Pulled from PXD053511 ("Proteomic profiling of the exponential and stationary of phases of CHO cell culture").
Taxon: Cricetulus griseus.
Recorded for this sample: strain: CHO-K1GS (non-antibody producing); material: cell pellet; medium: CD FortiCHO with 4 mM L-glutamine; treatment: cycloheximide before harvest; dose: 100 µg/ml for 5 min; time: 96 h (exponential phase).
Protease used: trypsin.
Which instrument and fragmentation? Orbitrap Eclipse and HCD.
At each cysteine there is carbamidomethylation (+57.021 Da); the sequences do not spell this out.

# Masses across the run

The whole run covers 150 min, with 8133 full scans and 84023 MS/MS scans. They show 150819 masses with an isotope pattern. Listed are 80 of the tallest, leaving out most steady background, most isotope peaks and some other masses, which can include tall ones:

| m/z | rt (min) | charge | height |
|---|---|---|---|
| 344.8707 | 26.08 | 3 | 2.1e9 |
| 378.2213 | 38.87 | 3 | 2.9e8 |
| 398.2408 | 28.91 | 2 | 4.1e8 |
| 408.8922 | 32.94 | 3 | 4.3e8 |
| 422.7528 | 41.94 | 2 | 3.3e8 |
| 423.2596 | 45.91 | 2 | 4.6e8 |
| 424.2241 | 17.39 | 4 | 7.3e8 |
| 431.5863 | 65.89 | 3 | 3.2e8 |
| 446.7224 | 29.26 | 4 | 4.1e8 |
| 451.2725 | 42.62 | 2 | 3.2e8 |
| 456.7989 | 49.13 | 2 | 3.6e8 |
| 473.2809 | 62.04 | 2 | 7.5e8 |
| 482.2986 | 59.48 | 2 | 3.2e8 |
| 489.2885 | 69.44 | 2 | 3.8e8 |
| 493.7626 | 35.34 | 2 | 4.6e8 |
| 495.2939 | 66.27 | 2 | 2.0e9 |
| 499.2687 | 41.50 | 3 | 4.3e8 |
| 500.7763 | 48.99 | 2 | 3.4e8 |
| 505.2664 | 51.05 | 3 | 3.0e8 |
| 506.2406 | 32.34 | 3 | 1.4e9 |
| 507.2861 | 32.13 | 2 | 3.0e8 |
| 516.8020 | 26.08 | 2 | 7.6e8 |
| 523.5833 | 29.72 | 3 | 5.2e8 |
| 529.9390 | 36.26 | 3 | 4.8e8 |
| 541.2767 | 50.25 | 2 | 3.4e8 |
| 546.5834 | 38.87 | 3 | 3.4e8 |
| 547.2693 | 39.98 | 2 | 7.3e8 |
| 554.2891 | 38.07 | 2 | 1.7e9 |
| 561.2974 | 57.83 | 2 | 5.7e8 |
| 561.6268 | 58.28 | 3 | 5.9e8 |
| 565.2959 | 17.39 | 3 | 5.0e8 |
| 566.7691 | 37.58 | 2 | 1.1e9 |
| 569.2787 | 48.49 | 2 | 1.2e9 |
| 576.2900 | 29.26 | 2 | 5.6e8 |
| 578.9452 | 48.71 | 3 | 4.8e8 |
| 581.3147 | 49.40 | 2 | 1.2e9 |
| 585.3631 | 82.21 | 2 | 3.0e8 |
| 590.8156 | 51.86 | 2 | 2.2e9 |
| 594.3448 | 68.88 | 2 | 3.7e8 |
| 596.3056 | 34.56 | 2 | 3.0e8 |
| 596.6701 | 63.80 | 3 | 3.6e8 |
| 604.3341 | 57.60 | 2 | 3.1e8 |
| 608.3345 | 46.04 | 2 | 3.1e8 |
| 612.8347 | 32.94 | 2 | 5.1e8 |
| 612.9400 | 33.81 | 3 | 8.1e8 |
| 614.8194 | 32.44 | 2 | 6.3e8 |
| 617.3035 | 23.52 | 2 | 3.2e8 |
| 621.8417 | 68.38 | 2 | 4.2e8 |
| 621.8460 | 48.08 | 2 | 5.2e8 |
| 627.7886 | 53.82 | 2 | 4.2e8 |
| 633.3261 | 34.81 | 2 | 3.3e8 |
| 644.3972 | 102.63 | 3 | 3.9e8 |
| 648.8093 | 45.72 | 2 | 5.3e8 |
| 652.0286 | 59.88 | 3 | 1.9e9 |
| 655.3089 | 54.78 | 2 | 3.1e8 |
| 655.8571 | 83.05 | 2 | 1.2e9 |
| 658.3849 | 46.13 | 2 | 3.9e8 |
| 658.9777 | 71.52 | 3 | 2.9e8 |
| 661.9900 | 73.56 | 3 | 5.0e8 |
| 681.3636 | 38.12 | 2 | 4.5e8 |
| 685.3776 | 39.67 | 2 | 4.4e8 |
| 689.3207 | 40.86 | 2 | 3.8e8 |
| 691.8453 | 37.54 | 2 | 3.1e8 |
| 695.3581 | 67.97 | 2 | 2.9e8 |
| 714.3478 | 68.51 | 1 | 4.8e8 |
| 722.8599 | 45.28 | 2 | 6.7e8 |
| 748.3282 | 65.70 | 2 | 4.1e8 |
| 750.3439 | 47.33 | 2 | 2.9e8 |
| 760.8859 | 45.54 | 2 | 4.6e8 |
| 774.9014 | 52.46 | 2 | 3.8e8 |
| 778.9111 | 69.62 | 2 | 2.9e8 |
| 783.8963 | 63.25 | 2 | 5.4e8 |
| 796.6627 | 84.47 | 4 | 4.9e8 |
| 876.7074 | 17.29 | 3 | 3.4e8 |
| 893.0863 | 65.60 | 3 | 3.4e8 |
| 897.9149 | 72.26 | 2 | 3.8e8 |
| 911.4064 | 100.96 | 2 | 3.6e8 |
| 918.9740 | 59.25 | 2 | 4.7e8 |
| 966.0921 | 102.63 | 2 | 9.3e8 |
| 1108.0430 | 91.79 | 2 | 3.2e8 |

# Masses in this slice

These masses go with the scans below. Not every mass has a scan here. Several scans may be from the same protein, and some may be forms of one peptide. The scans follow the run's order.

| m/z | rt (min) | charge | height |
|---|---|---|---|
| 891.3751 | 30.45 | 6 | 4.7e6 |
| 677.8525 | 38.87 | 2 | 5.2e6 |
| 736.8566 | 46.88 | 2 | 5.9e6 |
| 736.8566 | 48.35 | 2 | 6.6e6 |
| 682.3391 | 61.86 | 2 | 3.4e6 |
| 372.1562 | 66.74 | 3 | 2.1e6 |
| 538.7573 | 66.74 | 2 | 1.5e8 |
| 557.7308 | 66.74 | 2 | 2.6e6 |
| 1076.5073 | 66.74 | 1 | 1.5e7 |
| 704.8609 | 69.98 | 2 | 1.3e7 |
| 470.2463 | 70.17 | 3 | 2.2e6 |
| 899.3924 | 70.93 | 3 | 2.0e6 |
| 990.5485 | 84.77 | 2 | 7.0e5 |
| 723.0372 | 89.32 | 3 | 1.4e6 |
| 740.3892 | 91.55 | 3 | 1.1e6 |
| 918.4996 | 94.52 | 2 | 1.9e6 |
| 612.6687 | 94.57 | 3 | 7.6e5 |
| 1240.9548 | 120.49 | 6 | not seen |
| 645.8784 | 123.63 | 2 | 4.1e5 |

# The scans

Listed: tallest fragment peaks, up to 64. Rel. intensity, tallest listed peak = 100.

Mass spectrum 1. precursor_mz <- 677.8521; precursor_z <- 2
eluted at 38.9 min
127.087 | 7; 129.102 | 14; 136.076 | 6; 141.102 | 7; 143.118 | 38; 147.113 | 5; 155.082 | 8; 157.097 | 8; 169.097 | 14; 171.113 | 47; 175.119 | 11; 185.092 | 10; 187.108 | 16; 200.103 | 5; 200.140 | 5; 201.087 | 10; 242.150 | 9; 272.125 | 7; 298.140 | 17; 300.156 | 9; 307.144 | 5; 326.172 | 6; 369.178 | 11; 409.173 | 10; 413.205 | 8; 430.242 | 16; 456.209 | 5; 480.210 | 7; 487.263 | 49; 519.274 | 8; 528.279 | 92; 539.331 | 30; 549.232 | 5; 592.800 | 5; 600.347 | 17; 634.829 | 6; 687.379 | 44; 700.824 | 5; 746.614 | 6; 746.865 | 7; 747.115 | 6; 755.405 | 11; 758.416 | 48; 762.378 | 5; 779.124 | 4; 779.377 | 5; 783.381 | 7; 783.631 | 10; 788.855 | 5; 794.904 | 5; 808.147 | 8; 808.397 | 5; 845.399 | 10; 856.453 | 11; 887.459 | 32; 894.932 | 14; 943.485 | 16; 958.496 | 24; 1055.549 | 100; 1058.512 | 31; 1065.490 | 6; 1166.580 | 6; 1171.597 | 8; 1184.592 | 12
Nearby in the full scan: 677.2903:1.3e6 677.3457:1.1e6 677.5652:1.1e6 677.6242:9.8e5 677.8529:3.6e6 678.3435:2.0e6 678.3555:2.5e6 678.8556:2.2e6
Fragment matches: 175.119 [y1 +R] | 430.242 [y4 +PGT] | 487.263 [y5 +G] | 600.347 [y6 +L] | 687.379 [y7 +S] | 758.416 [y8 +A] | 887.459 [y9 +E] | 958.496 [y10 +A] | 1055.549 [y11 +P] | 528.279 [y11^2] | 1184.592 [y12 +E] | 592.800 [y12^2] | 171.113 [b2 +AV] | 300.156 [b3 +E] | 519.274 [y11-H2O^2] | 1166.580 [y12-H2O] | 143.118 [a2] | 127.087 [internal GP-CO] | 141.102 [internal PA-CO] | 155.082 [internal GP] | 169.097 [internal PA] | 201.087 [internal AE] | 272.125 [internal AEA] | 298.140 [internal EPA] | 326.172 [internal VEP] | 369.178 [internal PAEA] | 456.209 [internal PAEAS]
Peptide call: AVEPAEASLGPGTR
How sure: 99%
Close rivals: none found
Protein: Thioredoxin domain-containing protein 15 isoform X2 (Txndc15, A0A9J7FSC5)

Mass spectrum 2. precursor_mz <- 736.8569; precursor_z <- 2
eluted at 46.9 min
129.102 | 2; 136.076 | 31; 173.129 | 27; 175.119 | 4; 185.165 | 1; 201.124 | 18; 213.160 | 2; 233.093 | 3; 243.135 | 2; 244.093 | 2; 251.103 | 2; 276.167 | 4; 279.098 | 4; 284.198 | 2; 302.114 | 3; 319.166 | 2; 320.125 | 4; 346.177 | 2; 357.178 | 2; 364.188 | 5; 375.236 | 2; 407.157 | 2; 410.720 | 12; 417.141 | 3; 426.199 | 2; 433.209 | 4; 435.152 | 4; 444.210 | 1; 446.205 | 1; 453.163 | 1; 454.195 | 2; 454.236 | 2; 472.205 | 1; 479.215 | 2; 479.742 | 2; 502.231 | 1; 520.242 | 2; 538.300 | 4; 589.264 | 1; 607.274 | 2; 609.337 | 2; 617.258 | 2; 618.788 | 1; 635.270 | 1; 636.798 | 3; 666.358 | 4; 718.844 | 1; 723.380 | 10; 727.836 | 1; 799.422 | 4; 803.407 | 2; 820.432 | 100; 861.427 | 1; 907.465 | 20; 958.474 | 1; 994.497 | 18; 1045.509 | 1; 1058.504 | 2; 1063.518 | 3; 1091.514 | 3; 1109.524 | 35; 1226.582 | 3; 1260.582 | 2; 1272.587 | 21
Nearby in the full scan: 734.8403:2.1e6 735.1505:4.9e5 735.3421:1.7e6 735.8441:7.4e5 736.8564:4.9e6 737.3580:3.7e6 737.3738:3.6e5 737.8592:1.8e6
Fragment matches: 175.119 [y1 +R] | 276.167 [y2 +T] | 375.236 [y3 +V] | 538.300 [y4 +Y] | 609.337 [y5 +A] | 666.358 [y6 +G] | 723.380 [y7 +G] | 820.432 [y8 +P] | 410.720 [y8^2] | 907.465 [y9 +S] | 454.236 [y9^2] | 994.497 [y10 +S] | 1109.524 [y11 +S(fo)] | 1272.587 [y12 +Y] | 636.798 [y12^2] | 201.124 [b2 +SL] | 364.188 [b3 +Y] | 479.215 [b4 +S(fo)] | 803.407 [y8-NH3] | 1091.514 [y11-H2O] | 346.177 [b3-H2O] | 635.270 [b6-H2O] | 173.129 [a2] | 251.103 [internal YS(fo)-CO] | 279.098 [internal YS(fo)] | 446.205 [internal PGGAY] | 453.163 [internal YS(fo)SS] | 136.076 [Y immonium]
Peptide call: SLYS(fo)SSPGGAYVTR
How sure: 90%
Close rivals: none found
Protein: Vimentin (VIM, P48670)

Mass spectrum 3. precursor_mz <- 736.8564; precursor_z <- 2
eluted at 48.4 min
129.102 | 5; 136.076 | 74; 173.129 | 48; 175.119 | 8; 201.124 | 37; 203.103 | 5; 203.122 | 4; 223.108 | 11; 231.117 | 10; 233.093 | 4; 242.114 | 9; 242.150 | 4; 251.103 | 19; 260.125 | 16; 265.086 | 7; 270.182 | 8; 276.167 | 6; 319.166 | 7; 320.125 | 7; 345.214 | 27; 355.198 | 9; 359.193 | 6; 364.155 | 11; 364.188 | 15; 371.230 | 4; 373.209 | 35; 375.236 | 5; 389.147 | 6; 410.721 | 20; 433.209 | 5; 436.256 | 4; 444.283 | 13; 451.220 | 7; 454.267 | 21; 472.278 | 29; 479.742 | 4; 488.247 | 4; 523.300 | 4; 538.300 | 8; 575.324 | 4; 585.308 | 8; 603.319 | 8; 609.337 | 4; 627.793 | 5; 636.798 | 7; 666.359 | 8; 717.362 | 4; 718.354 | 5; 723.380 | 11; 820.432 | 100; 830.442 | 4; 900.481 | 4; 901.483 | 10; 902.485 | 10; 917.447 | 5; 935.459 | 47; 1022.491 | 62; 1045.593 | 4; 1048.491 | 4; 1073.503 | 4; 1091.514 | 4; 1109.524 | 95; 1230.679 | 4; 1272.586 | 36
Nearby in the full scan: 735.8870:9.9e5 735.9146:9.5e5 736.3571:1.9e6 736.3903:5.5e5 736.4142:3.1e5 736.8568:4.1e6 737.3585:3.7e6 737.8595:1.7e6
The same precursor as scan 2, but 2 min later. A modification may sit on another residue here, which would move the fragments between the two sites. The peaks in common include scan 2's y5, y6, y7, y8, y8^2, y11, y12 and y12^2.
Fragment matches: 175.119 [y1 +R] | 276.167 [y2 +T] | 375.236 [y3 +V] | 538.300 [y4 +Y] | 609.337 [y5 +A] | 666.359 [y6 +G] | 723.380 [y7 +G] | 820.432 [y8 +P] | 410.721 [y8^2] | 935.459 [y9 +S(fo)] | 1022.491 [y10 +S] | 1109.524 [y11 +S] | 1272.586 [y12 +Y] | 636.798 [y12^2] | 201.124 [b2 +SL] | 364.188 [b3 +Y] | 451.220 [b4 +S] | 917.447 [y9-H2O] | 1091.514 [y11-H2O] | 627.793 [y12-H2O^2] | 433.209 [b4-H2O] | 173.129 [a2] | 223.108 [internal YS-CO] | 233.093 [internal YS-H2O] | 251.103 [internal YS] | 136.076 [Y immonium]
Peptide call: SLYSSS(fo)PGGAYVTR
How sure: 90%
Close rivals: none found
Protein: Vimentin (VIM, P48670)

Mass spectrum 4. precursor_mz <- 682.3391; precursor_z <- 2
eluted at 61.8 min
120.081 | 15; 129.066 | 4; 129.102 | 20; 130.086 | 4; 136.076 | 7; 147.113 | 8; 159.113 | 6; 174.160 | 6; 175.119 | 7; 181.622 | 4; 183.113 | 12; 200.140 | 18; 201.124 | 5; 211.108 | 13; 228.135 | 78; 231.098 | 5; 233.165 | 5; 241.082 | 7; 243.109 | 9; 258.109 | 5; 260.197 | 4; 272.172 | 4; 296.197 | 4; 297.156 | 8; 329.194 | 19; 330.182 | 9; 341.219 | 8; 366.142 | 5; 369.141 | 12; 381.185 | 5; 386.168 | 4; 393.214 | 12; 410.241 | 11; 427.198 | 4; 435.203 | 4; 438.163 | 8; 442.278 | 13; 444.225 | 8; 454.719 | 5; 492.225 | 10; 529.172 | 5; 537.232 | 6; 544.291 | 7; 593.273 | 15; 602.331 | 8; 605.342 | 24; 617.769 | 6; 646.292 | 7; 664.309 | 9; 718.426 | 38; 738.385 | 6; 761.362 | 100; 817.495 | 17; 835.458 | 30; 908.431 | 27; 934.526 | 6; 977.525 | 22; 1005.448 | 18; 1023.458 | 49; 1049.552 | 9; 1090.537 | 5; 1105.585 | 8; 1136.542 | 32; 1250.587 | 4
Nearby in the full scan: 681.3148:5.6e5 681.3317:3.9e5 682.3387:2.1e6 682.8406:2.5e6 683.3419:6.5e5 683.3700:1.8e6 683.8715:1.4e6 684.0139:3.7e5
Fragment matches: 175.119 [y1 +R] | 272.172 [y2 +P] | 329.194 [y3 +G] | 442.278 [y4 +L] | 605.342 [y5 +Y] | 718.426 [y6 +L] | 817.495 [y7 +V] | 977.525 [y8 +C] | 1105.585 [y9 +Q] | 241.082 [b2-H2O] | 369.141 [b3-H2O] | 529.172 [b4-H2O] | 231.098 [a2] | 136.076 [Y immonium]
Peptide call: EEQCVLYLGPR
How sure: 99%
Close rivals: none found
Protein: peptidylprolyl isomerase (H671_1g3255, A0A061II56)

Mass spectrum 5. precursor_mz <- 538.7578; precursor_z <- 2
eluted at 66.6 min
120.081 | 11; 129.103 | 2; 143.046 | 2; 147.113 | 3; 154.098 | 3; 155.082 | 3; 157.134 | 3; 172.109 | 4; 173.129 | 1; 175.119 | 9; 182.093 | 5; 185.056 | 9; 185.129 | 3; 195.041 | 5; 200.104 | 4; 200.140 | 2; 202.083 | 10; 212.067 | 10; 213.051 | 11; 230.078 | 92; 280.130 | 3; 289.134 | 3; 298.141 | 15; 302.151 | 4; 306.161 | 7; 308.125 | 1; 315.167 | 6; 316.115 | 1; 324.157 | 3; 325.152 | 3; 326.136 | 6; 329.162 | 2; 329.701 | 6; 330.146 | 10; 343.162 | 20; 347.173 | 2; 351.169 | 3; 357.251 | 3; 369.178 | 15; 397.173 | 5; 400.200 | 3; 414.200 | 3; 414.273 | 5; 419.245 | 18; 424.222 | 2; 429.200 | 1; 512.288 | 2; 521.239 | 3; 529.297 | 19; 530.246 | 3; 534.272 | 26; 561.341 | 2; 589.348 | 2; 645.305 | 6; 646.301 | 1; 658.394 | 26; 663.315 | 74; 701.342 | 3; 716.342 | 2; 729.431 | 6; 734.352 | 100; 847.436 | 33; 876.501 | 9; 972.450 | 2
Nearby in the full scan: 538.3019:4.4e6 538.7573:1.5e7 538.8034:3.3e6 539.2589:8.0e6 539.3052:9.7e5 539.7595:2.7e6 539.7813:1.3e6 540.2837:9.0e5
Fragment matches: 175.119 [y1 +R] | 306.161 [y2 +M] | 419.245 [y3 +I] | 534.272 [y4 +D] | 663.315 [y5 +E] | 734.352 [y6 +A] | 847.436 [y7 +L] | 424.222 [y7^2] | 230.078 [b2 +DN] | 343.162 [b3 +L] | 414.200 [b4 +A] | 289.134 [y2-NH3] | 645.305 [y5-H2O] | 716.342 [y6-H2O] | 212.067 [b2-H2O] | 213.051 [b2-NH3] | 325.152 [b3-H2O] | 326.136 [b3-NH3] | 397.173 [b4-NH3] | 202.083 [a2] | 315.167 [a3] | 530.246 [parent-NH3^2] | 157.134 [internal LA-CO] | 185.129 [internal LA] | 316.115 [internal AED] | 429.200 [internal LAED]
Peptide call: DNLAEDIMR
How sure: 99%
Close rivals: none found
Protein: a variant or close relative of Vimentin (VIM, P48670)

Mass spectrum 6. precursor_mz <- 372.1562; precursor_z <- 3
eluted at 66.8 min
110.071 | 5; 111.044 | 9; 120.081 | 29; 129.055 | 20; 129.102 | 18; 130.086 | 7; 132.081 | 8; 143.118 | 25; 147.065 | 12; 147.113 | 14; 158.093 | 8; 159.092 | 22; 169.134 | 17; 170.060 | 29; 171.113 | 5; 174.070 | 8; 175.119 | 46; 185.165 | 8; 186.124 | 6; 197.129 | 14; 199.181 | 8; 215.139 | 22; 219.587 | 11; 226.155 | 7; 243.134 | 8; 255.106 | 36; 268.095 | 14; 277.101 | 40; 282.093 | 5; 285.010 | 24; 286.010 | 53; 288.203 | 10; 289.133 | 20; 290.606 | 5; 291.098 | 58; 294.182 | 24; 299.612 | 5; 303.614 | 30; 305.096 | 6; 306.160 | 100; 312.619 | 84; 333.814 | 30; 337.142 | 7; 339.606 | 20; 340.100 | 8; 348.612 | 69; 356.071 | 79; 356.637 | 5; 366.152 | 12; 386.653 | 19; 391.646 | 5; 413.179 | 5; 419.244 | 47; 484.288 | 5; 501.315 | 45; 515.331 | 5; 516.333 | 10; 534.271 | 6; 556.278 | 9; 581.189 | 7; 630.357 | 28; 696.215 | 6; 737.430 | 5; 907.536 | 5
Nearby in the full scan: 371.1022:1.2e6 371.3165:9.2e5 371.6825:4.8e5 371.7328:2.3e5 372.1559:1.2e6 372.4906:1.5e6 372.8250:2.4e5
Relative to scan 5, the neutral mass is about 37.95 Da heavier. Shared peaks include that scan's y1, y2, y3 and y4.
Fragment matches: 175.119 [y1 +R] | 306.160 [y2 +M] | 419.244 [y3 +I] | 534.271 [y4 +D] | 386.653 [y6^2 +AE(ca)] | 333.814 [y8^3 +NL] | 581.189 [b5] | 696.215 [b6 +D] | 158.093 [y1-NH3] | 289.133 [y2-NH3] | 366.152 [parent-H2O^3]
Peptide call: DNLAEDIMR, carrying a calcium ion in place of two protons (+37.947 Da) at an undetermined site
How sure: 90%
Close rivals: none found
Protein: a variant or close relative of Vimentin (VIM, P48670)

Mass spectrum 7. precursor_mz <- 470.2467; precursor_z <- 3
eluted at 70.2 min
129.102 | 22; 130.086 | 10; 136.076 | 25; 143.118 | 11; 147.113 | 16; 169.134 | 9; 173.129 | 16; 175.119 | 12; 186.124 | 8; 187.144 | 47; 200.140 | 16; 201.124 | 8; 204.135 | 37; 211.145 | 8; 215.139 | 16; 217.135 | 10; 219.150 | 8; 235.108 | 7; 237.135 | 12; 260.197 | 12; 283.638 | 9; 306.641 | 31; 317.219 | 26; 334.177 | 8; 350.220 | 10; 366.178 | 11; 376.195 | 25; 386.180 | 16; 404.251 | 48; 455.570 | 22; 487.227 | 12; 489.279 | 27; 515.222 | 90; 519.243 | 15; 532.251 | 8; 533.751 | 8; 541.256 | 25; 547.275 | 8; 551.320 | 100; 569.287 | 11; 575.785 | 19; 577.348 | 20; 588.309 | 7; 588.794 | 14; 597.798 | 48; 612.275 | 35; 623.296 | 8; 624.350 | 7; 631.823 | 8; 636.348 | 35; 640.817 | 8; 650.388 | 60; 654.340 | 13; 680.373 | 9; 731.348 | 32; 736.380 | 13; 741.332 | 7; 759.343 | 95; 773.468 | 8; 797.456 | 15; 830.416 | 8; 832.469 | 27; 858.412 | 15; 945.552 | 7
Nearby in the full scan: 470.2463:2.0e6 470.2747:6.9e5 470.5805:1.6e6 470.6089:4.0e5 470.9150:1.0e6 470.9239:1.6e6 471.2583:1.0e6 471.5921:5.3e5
Fragment matches: 147.113 [y1 +K] | 204.135 [y2 +G] | 317.219 [y3 +L] | 404.251 [y4 +S] | 551.320 [y5 +F] | 650.388 [y6 +V] | 797.456 [y7 +F] | 386.180 [b3 +DRN] | 515.222 [b4 +E] | 612.275 [b5 +P] | 306.641 [b5^2] | 759.343 [b6 +F] | 858.412 [b7 +V] | 129.102 [y1-H2O] | 130.086 [y1-NH3] | 186.124 [y2-H2O] | 741.332 [b6-H2O] | 623.296 [b11-NH3^2] | 487.227 [a4] | 731.348 [a6] | 830.416 [a7] | 173.129 [internal SL-CO] | 201.124 [internal SL] | 235.108 [internal FS] | 334.177 [internal VFS]
Peptide call: DRNEPFVFSLGK
How sure: 99%
Close rivals: none found
Protein: peptidylprolyl isomerase (H671_1g3255, A0A061II56)

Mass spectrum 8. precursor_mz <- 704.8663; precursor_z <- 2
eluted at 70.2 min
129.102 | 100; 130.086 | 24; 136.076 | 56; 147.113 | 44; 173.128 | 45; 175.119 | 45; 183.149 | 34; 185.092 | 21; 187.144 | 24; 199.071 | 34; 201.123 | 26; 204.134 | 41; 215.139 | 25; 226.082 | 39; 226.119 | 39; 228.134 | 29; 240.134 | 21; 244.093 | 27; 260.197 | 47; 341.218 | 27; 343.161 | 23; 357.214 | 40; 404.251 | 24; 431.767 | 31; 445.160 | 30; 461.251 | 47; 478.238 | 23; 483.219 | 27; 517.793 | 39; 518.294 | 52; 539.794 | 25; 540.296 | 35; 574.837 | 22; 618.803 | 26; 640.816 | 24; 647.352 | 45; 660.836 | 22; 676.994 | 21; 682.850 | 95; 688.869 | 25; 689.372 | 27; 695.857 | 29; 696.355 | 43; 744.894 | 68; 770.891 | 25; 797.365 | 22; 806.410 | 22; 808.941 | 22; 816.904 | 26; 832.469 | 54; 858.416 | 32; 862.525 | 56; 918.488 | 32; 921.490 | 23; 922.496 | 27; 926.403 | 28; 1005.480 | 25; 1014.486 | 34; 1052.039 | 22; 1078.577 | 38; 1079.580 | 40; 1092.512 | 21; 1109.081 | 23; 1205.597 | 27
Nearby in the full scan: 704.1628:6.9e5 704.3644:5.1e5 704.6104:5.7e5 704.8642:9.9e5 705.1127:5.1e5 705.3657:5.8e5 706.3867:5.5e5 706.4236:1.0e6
Same neutral mass as scan 7, at another charge and at about the same time. The peaks in common include scan 7's b7, y1, y2 and y4.
Fragment matches: 147.113 [y1 +K] | 204.134 [y2 +G] | 404.251 [y4 +SL] | 647.352 [y11^2] | 858.416 [b7] | 1005.480 [b8 +F] | 1092.512 [b9 +S] | 1205.597 [b10 +L] | 129.102 [y1-H2O] | 130.086 [y1-NH3] | 695.857 [parent-H2O^2] | 696.355 [parent-NH3^2]
Peptide call: DRNEPFVFSLGK
How sure: 98%
Close rivals: none found
Protein: peptidylprolyl isomerase (H671_1g3255, A0A061II56)

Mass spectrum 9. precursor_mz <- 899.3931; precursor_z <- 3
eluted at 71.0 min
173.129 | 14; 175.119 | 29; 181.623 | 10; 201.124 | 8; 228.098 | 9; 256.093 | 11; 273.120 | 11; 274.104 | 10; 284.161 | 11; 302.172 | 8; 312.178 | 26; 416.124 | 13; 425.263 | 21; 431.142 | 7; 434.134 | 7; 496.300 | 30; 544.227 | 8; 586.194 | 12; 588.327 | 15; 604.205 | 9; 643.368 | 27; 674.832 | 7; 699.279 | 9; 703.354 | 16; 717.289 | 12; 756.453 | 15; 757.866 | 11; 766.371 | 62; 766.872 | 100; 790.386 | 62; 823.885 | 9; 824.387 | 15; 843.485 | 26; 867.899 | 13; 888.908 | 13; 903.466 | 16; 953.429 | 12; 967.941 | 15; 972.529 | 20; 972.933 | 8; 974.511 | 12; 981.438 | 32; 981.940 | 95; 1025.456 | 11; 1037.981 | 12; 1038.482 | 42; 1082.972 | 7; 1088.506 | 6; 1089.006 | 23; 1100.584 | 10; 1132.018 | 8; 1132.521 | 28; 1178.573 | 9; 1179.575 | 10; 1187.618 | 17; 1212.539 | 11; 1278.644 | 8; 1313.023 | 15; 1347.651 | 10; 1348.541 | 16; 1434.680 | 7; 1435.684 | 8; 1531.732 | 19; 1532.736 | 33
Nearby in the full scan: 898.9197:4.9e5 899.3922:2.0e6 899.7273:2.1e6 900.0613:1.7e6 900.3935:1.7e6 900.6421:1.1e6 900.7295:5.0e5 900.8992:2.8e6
Fragment matches: 175.119 [y1 +R] | 312.178 [y2 +H] | 425.263 [y3 +L] | 496.300 [y4 +A] | 643.368 [y5 +F] | 756.453 [y6 +L] | 843.485 [y7 +S] | 972.529 [y8 +E] | 1100.584 [y9 +Q] | 1187.618 [y10 +S] | 1347.651 [y11 +C] | 1434.680 [y12 +S] | 1531.732 [y13 +P] | 766.371 [y13^2] | 823.885 [y14^2 +D] | 981.438 [y17^2 +GEE] | 1037.981 [y18^2 +L] | 1088.506 [y19^2 +T] | 1132.018 [y20^2 +S] | 274.104 [b3 +DGT] | 434.134 [b4 +C] | 972.933 [y17-NH3^2] | 256.093 [b3-H2O] | 416.124 [b4-H2O] | 604.205 [b6-H2O] | 717.289 [b7-H2O] | 284.161 [internal STL-H2O] | 302.172 [internal STL] | 431.142 [internal GEED] | 766.872 [y13^2 isotope] | 824.387 [y14^2 isotope] | 1435.684 [y12 isotope] | 1532.736 [y13 isotope]
Peptide call: DGTCSTLGEEDPSCSQESLFALHR
How sure: 99%
Close rivals: none found
Protein: Thioredoxin domain-containing protein 15 isoform X2 (Txndc15, A0A9J7FSC5)

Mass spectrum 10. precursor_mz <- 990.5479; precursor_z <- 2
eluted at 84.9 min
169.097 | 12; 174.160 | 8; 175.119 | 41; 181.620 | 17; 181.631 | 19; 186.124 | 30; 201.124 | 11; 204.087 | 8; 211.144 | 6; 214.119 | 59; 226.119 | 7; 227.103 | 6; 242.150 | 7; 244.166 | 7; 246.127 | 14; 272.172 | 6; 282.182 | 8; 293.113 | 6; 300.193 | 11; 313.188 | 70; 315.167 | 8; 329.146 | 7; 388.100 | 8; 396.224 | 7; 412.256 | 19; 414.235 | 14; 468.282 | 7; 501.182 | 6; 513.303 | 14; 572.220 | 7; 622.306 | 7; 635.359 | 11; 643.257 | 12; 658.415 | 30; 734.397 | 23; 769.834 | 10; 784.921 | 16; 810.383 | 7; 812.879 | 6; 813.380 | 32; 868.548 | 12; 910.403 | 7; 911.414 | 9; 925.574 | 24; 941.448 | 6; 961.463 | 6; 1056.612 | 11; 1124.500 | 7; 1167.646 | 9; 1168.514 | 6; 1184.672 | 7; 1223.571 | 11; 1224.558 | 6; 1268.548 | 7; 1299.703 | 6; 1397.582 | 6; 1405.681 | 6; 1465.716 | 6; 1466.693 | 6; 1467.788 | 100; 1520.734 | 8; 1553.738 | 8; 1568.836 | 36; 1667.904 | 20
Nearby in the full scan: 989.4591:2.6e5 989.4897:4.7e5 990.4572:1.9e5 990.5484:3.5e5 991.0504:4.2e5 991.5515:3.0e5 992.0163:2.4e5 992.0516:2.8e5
Fragment matches: 658.415 [y6] | 868.548 [y8 +PL] | 925.574 [y9 +G] | 1056.612 [y10 +M] | 1184.672 [y11 +Q] | 1299.703 [y12 +D] | 1467.788 [y14 +PA] | 734.397 [y14^2] | 1568.836 [y15 +T] | 784.921 [y15^2] | 1667.904 [y16 +V] | 214.119 [b2 +NV] | 313.188 [b3 +V] | 412.256 [b4 +V] | 513.303 [b5 +T] | 1167.646 [y11-NH3] | 186.124 [a2] | 169.097 [internal PA] | 201.124 [internal VT] | 211.144 [internal PL] | 282.182 [internal VVT-H2O] | 300.193 [internal VVT]
Peptide call: NVVVTPADQMGPLPSTLIK
How sure: 99%
Close rivals: none found
Protein: Thioredoxin domain-containing protein 15 isoform X2 (Txndc15, A0A9J7FSC5)

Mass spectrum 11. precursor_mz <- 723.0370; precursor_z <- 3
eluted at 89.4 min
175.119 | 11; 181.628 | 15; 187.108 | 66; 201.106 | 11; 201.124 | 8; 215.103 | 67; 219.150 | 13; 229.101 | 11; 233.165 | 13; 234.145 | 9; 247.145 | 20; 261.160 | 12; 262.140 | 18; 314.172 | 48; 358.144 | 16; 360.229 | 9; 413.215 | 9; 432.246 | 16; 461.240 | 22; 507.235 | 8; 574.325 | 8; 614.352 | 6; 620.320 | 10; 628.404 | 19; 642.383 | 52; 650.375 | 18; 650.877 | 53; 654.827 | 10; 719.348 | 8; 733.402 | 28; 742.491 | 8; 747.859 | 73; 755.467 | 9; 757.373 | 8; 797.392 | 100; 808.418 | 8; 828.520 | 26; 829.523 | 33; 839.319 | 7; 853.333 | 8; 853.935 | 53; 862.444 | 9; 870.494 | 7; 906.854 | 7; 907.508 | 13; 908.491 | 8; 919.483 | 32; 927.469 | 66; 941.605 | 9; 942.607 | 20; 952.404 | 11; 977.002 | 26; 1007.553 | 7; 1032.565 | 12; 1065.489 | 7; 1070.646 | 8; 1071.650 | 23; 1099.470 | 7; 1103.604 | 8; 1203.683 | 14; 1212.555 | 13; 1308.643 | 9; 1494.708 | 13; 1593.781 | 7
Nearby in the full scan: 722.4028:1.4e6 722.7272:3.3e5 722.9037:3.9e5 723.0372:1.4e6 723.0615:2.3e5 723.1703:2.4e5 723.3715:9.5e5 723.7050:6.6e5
Fragment matches: 262.140 [y2 +DK] | 432.246 [y4 +GI] | 642.383 [y6 +PI] | 755.467 [y7 +I] | 870.494 [y8 +D] | 1007.553 [y9 +H] | 1308.643 [y12 +GED] | 654.827 [y12^2] | 719.348 [y13^2 +E] | 1494.708 [y14 +G] | 747.859 [y14^2] | 1593.781 [y15 +V] | 797.392 [y15^2] | 853.935 [y16^2 +I] | 927.469 [y17^2 +F] | 977.002 [y18^2 +V] | 215.103 [b2 +DV] | 314.172 [b3 +V] | 461.240 [b4 +F] | 574.325 [b5 +I] | 187.108 [a2] | 219.150 [internal VF-CO] | 233.165 [internal FI-CO] | 247.145 [internal VF] | 261.160 [internal FI] | 360.229 [internal VFI]
Peptide call: DVVFIVGEGEDHDIPIGIDK
How sure: 99%
Close rivals: none found
Protein: peptidylprolyl isomerase (H671_1g3255, A0A061II56)
Likely interfering peptide: GSPMEISLPIALSK, 2+, precursor 721.90. Ions: 234.145 [y2] | 628.404 [y6] | 828.520 [y8] | 941.605 [y9] | 1070.646 [y10]

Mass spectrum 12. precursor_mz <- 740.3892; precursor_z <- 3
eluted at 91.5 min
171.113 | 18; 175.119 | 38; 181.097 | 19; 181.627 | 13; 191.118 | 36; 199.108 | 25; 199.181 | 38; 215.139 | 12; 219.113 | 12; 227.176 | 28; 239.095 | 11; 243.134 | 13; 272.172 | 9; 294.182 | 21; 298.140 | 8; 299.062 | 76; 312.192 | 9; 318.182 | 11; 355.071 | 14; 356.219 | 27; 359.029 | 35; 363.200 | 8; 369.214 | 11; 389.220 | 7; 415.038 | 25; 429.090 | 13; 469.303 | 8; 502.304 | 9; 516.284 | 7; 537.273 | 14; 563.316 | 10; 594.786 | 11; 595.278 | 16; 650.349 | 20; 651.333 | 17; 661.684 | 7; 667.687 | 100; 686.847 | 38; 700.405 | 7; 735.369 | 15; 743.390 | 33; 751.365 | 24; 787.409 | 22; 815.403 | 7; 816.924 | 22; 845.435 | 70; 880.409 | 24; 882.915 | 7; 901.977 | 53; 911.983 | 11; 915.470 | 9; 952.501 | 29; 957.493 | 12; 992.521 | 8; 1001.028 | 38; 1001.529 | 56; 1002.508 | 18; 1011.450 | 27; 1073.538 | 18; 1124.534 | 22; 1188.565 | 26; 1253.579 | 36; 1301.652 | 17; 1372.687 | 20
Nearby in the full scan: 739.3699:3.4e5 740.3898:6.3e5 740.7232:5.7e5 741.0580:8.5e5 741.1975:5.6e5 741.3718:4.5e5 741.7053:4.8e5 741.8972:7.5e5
Fragment matches: 175.119 [y1 +R] | 363.200 [y3 +ST] | 563.316 [y5 +SL] | 650.349 [y6 +S] | 787.409 [y7 +H] | 915.470 [y8 +Q] | 1002.508 [y9 +S] | 1073.538 [y10 +A] | 537.273 [y10^2] | 1188.565 [y11 +D] | 594.786 [y11^2] | 1301.652 [y12 +L] | 651.333 [y12^2] | 1372.687 [y13 +A] | 686.847 [y13^2] | 743.390 [y14^2 +L] | 816.924 [y15^2 +F] | 845.435 [y16^2 +G] | 901.977 [y17^2 +L] | 952.501 [y18^2 +T] | 1001.028 [y19^2 +P] | 667.687 [y19^3] | 219.113 [b2 +AF] | 992.521 [y19-NH3^2] | 191.118 [a2] | 171.113 [internal LG] | 181.097 [internal PT-H2O] | 199.108 [internal PT] | 215.139 [internal TL] | 294.182 [internal PTL-H2O] | 312.192 [internal PTL] | 318.182 [internal LGF] | 369.214 [internal PTLG] | 389.220 [internal GFLA] | 516.284 [internal PTLGF] | 1001.529 [y19^2 isotope]
Peptide call: AFPTLGFLALDASQHSSLSTR
How sure: 99%
Close rivals: none found
Protein: Thioredoxin domain-containing protein 15 isoform X2 (Txndc15, A0A9J7FSC5)

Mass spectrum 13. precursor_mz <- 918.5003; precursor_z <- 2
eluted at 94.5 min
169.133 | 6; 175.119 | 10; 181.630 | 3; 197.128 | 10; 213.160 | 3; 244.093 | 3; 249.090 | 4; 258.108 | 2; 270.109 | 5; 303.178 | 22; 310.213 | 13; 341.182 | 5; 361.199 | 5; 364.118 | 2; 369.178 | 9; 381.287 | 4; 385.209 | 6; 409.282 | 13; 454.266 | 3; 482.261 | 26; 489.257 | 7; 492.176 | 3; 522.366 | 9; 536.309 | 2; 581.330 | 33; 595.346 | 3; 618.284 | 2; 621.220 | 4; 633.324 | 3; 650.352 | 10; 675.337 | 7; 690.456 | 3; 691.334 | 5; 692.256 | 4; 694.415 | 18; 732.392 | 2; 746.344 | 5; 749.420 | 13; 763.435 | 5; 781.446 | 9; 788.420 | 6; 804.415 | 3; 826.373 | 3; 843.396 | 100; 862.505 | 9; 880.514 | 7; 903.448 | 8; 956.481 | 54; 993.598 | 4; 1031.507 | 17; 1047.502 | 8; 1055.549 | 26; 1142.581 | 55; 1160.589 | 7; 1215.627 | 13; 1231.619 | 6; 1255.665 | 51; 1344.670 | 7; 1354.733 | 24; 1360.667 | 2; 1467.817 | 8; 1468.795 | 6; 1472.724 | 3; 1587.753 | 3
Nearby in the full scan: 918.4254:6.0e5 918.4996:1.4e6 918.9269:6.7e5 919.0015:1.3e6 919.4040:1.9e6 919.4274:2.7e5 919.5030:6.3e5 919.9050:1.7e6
Fragment matches: 175.119 [y1 +R] | 303.178 [y2 +Q] | 618.284 [y5 +AED] | 746.344 [y7 +GA] | 843.396 [y8 +P] | 956.481 [y9 +I] | 1055.549 [y10 +V] | 1142.581 [y11 +S] | 1255.665 [y12 +L] | 1354.733 [y13 +V] | 1467.817 [y14 +L] | 270.109 [b3 +GDP] | 369.178 [b4 +V] | 482.261 [b5 +L] | 581.330 [b6 +V] | 694.415 [b7 +L] | 781.446 [b8 +S] | 880.514 [b9 +V] | 993.598 [b10 +I] | 826.373 [y8-NH3] | 763.435 [b8-H2O] | 862.505 [b9-H2O] | 341.182 [a4] | 454.266 [a5] | 169.133 [internal PV-CO] | 197.128 [internal PV] | 213.160 [internal VL] | 244.093 [internal DQ] | 310.213 [internal PVL] | 409.282 [internal PVLV] | 522.366 [internal PVLVL]
Peptide call: GDPVLVLSVIPGAAEDQR
How sure: 99%
Close rivals: none found
Protein: Thioredoxin domain-containing protein 15 isoform X2 (Txndc15, A0A9J7FSC5)
Likely interfering peptide: M(ox)TDQEAIQDLWQWR, 2+, precursor 918.43. Ions: 249.090 [b2] | 361.199 [y2] | 364.118 [b3] | 489.257 [y3] | 492.176 [b4] | 621.220 [b5] | 675.337 [y4] | 692.256 [b6] | 788.420 [y5] | 903.448 [y6] | 1031.507 [y7] | 1215.627 [y9] | 1344.670 [y10] | 1472.724 [y11] | 1587.753 [y12]

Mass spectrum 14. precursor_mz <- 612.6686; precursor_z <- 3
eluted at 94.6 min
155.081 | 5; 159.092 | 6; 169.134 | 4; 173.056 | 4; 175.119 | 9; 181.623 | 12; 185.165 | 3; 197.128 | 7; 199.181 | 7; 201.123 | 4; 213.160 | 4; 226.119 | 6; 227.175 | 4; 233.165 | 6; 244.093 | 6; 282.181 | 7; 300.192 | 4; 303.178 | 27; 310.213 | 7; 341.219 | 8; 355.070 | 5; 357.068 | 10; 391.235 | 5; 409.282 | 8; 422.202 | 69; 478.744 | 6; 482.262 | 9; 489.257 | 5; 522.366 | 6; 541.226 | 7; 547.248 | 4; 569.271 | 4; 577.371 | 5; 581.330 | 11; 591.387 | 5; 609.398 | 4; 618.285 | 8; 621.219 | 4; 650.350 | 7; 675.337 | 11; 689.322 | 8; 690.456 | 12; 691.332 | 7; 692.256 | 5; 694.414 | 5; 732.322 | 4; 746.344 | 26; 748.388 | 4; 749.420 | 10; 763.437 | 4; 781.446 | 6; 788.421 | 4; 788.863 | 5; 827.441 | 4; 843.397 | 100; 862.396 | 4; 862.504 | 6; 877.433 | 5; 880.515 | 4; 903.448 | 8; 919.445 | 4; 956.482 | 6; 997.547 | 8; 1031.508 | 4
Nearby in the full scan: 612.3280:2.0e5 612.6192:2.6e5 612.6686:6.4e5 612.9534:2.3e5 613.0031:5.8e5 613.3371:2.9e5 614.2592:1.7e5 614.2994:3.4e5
Same neutral mass as scan 13, at another charge and at about the same time. The peaks in common include scan 13's b8, b9, y1, y2, y5, y7, y8 and y9.
Fragment matches: 175.119 [y1 +R] | 303.178 [y2 +Q] | 547.248 [y4 +ED] | 618.285 [y5 +A] | 689.322 [y6 +A] | 746.344 [y7 +G] | 843.397 [y8 +P] | 422.202 [y8^2] | 956.482 [y9 +I] | 478.744 [y9^2] | 173.056 [b2 +GD] | 482.262 [b5 +PVL] | 581.330 [b6 +V] | 694.414 [b7 +L] | 781.446 [b8 +S] | 880.515 [b9 +V] | 763.437 [b8-H2O] | 862.504 [b9-H2O] | 155.081 [internal PG] | 169.134 [internal PV-CO] | 185.165 [internal VL-CO] | 197.128 [internal PV] | 201.123 [internal LS] | 213.160 [internal VL] | 226.119 [internal PGA] | 244.093 [internal DQ] | 282.181 [internal VLS-H2O] | 300.192 [internal VLS] | 310.213 [internal PVL] | 409.282 [internal PVLV] | 522.366 [internal PVLVL] | 541.226 [internal PGAAED] | 609.398 [internal PVLVLS]
Peptide call: GDPVLVLSVIPGAAEDQR
How sure: 99%
Close rivals: none found
Protein: Thioredoxin domain-containing protein 15 isoform X2 (Txndc15, A0A9J7FSC5)

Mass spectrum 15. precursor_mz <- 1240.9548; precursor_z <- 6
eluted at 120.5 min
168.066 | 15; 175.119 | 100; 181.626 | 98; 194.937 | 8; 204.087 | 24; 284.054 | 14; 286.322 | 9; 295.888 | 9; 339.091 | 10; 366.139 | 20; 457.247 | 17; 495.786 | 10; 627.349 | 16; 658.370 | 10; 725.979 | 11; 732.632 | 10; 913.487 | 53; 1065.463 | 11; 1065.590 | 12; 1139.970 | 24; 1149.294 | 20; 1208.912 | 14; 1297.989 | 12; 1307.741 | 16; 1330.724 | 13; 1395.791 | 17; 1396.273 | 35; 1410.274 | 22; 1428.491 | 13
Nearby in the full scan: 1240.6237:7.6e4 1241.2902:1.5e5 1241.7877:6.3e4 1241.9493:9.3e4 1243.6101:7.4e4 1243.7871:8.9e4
Fragment matches: none
Peptide call: no confident match

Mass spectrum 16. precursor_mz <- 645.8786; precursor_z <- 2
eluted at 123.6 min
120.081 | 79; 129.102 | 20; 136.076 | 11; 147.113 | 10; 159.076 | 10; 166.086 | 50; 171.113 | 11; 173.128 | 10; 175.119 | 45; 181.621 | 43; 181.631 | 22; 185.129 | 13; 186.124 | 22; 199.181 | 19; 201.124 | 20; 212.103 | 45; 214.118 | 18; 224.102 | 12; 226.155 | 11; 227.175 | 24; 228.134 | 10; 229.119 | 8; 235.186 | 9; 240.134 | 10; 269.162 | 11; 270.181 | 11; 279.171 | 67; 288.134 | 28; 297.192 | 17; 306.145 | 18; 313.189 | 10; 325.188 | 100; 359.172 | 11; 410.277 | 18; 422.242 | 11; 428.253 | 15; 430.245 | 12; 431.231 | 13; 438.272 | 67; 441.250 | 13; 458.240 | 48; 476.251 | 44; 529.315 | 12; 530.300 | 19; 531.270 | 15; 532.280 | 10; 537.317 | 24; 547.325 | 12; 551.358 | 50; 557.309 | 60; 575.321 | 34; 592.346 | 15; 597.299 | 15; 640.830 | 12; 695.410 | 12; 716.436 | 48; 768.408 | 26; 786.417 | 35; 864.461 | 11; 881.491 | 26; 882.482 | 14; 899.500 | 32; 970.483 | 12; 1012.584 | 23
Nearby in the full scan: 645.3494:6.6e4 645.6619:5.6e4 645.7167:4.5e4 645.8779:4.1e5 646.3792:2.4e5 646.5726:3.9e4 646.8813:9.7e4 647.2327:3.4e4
Fragment matches: 166.086 [y1 +F] | 279.171 [y2 +L] | 716.436 [y6] | 306.145 [b3 +FGT] | 476.251 [b5 +VA] | 575.321 [b6 +V] | 786.417 [b8 +PN] | 899.500 [b9 +I] | 1012.584 [b10 +L] | 288.134 [b3-H2O] | 458.240 [b5-H2O] | 557.309 [b6-H2O] | 768.408 [b8-H2O] | 881.491 [b9-H2O] | 882.482 [b9-NH3] | 547.325 [a6] | 159.076 [internal GT] | 171.113 [internal VA] | 173.128 [internal TV-CO] | 199.181 [internal IL-CO] | 201.124 [internal TV] | 212.103 [internal PN] | 227.175 [internal IL] | 228.134 [internal NI] | 270.181 [internal VAV] | 325.188 [internal PNI] | 438.272 [internal PNIL] | 551.358 [internal PNILL] | 120.081 [F immonium]
Peptide call: FGTVAVPNILLF
How sure: 99%
Close rivals: none found
Protein: Thioredoxin domain-containing protein 15 isoform X2 (Txndc15, A0A9J7FSC5)

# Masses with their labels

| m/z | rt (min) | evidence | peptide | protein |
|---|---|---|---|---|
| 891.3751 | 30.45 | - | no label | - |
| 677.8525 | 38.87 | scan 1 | AVEPAEASLGPGTR | Txndc15 |
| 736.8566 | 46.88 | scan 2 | SLYS(fo)SSPGGAYVTR | VIM |
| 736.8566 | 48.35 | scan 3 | SLYSSS(fo)PGGAYVTR | VIM |
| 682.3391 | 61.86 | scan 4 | EEQCVLYLGPR | peptidylprolyl isomerase (A0A061II56) |
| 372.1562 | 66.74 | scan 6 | DNLAEDIMR, carrying a calcium ion in place of two protons (+37.947 Da) at an undetermined site | a variant or close relative of VIM |
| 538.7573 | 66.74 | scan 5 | DNLAEDIMR | a variant or close relative of VIM |
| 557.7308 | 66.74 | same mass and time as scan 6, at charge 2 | DNLAEDIMR with a calcium ion in place of two protons (+37.947 Da) (unlocalised) | a variant or close relative of VIM |
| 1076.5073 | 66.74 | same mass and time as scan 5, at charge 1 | DNLAEDIMR | a variant or close relative of VIM |
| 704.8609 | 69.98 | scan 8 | DRNEPFVFSLGK | peptidylprolyl isomerase (A0A061II56) |
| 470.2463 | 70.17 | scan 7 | DRNEPFVFSLGK | peptidylprolyl isomerase (A0A061II56) |
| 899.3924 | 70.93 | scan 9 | DGTCSTLGEEDPSCSQESLFALHR | Txndc15 |
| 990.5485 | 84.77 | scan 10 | NVVVTPADQMGPLPSTLIK | Txndc15 |
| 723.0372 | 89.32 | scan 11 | DVVFIVGEGEDHDIPIGIDK | peptidylprolyl isomerase (A0A061II56) |
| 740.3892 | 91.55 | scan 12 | AFPTLGFLALDASQHSSLSTR | Txndc15 |
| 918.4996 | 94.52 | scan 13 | GDPVLVLSVIPGAAEDQR | Txndc15 |
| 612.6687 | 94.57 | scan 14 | GDPVLVLSVIPGAAEDQR | Txndc15 |
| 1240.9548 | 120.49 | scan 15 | no label | - |
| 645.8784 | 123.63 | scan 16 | FGTVAVPNILLF | Txndc15 |

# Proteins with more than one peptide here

- Scans 1, 9, 10, 12, 13, 14 and 16: 6 peptides of Thioredoxin domain-containing protein 15 isoform X2 (Txndc15, A0A9J7FSC5). These scans cover residues 62-93, 99-122, 222-254 and 288-306 of its 346 residues.
- Scans 2, 3, 5 and 6: 2 peptides of Vimentin (VIM, P48670) or of its close relatives.
- Scans 4, 7, 8 and 11: 3 peptides of peptidylprolyl isomerase (H671_1g3255, A0A061II56). These scans cover residues 72-83, 210-229 and 237-247 of its 1017 residues.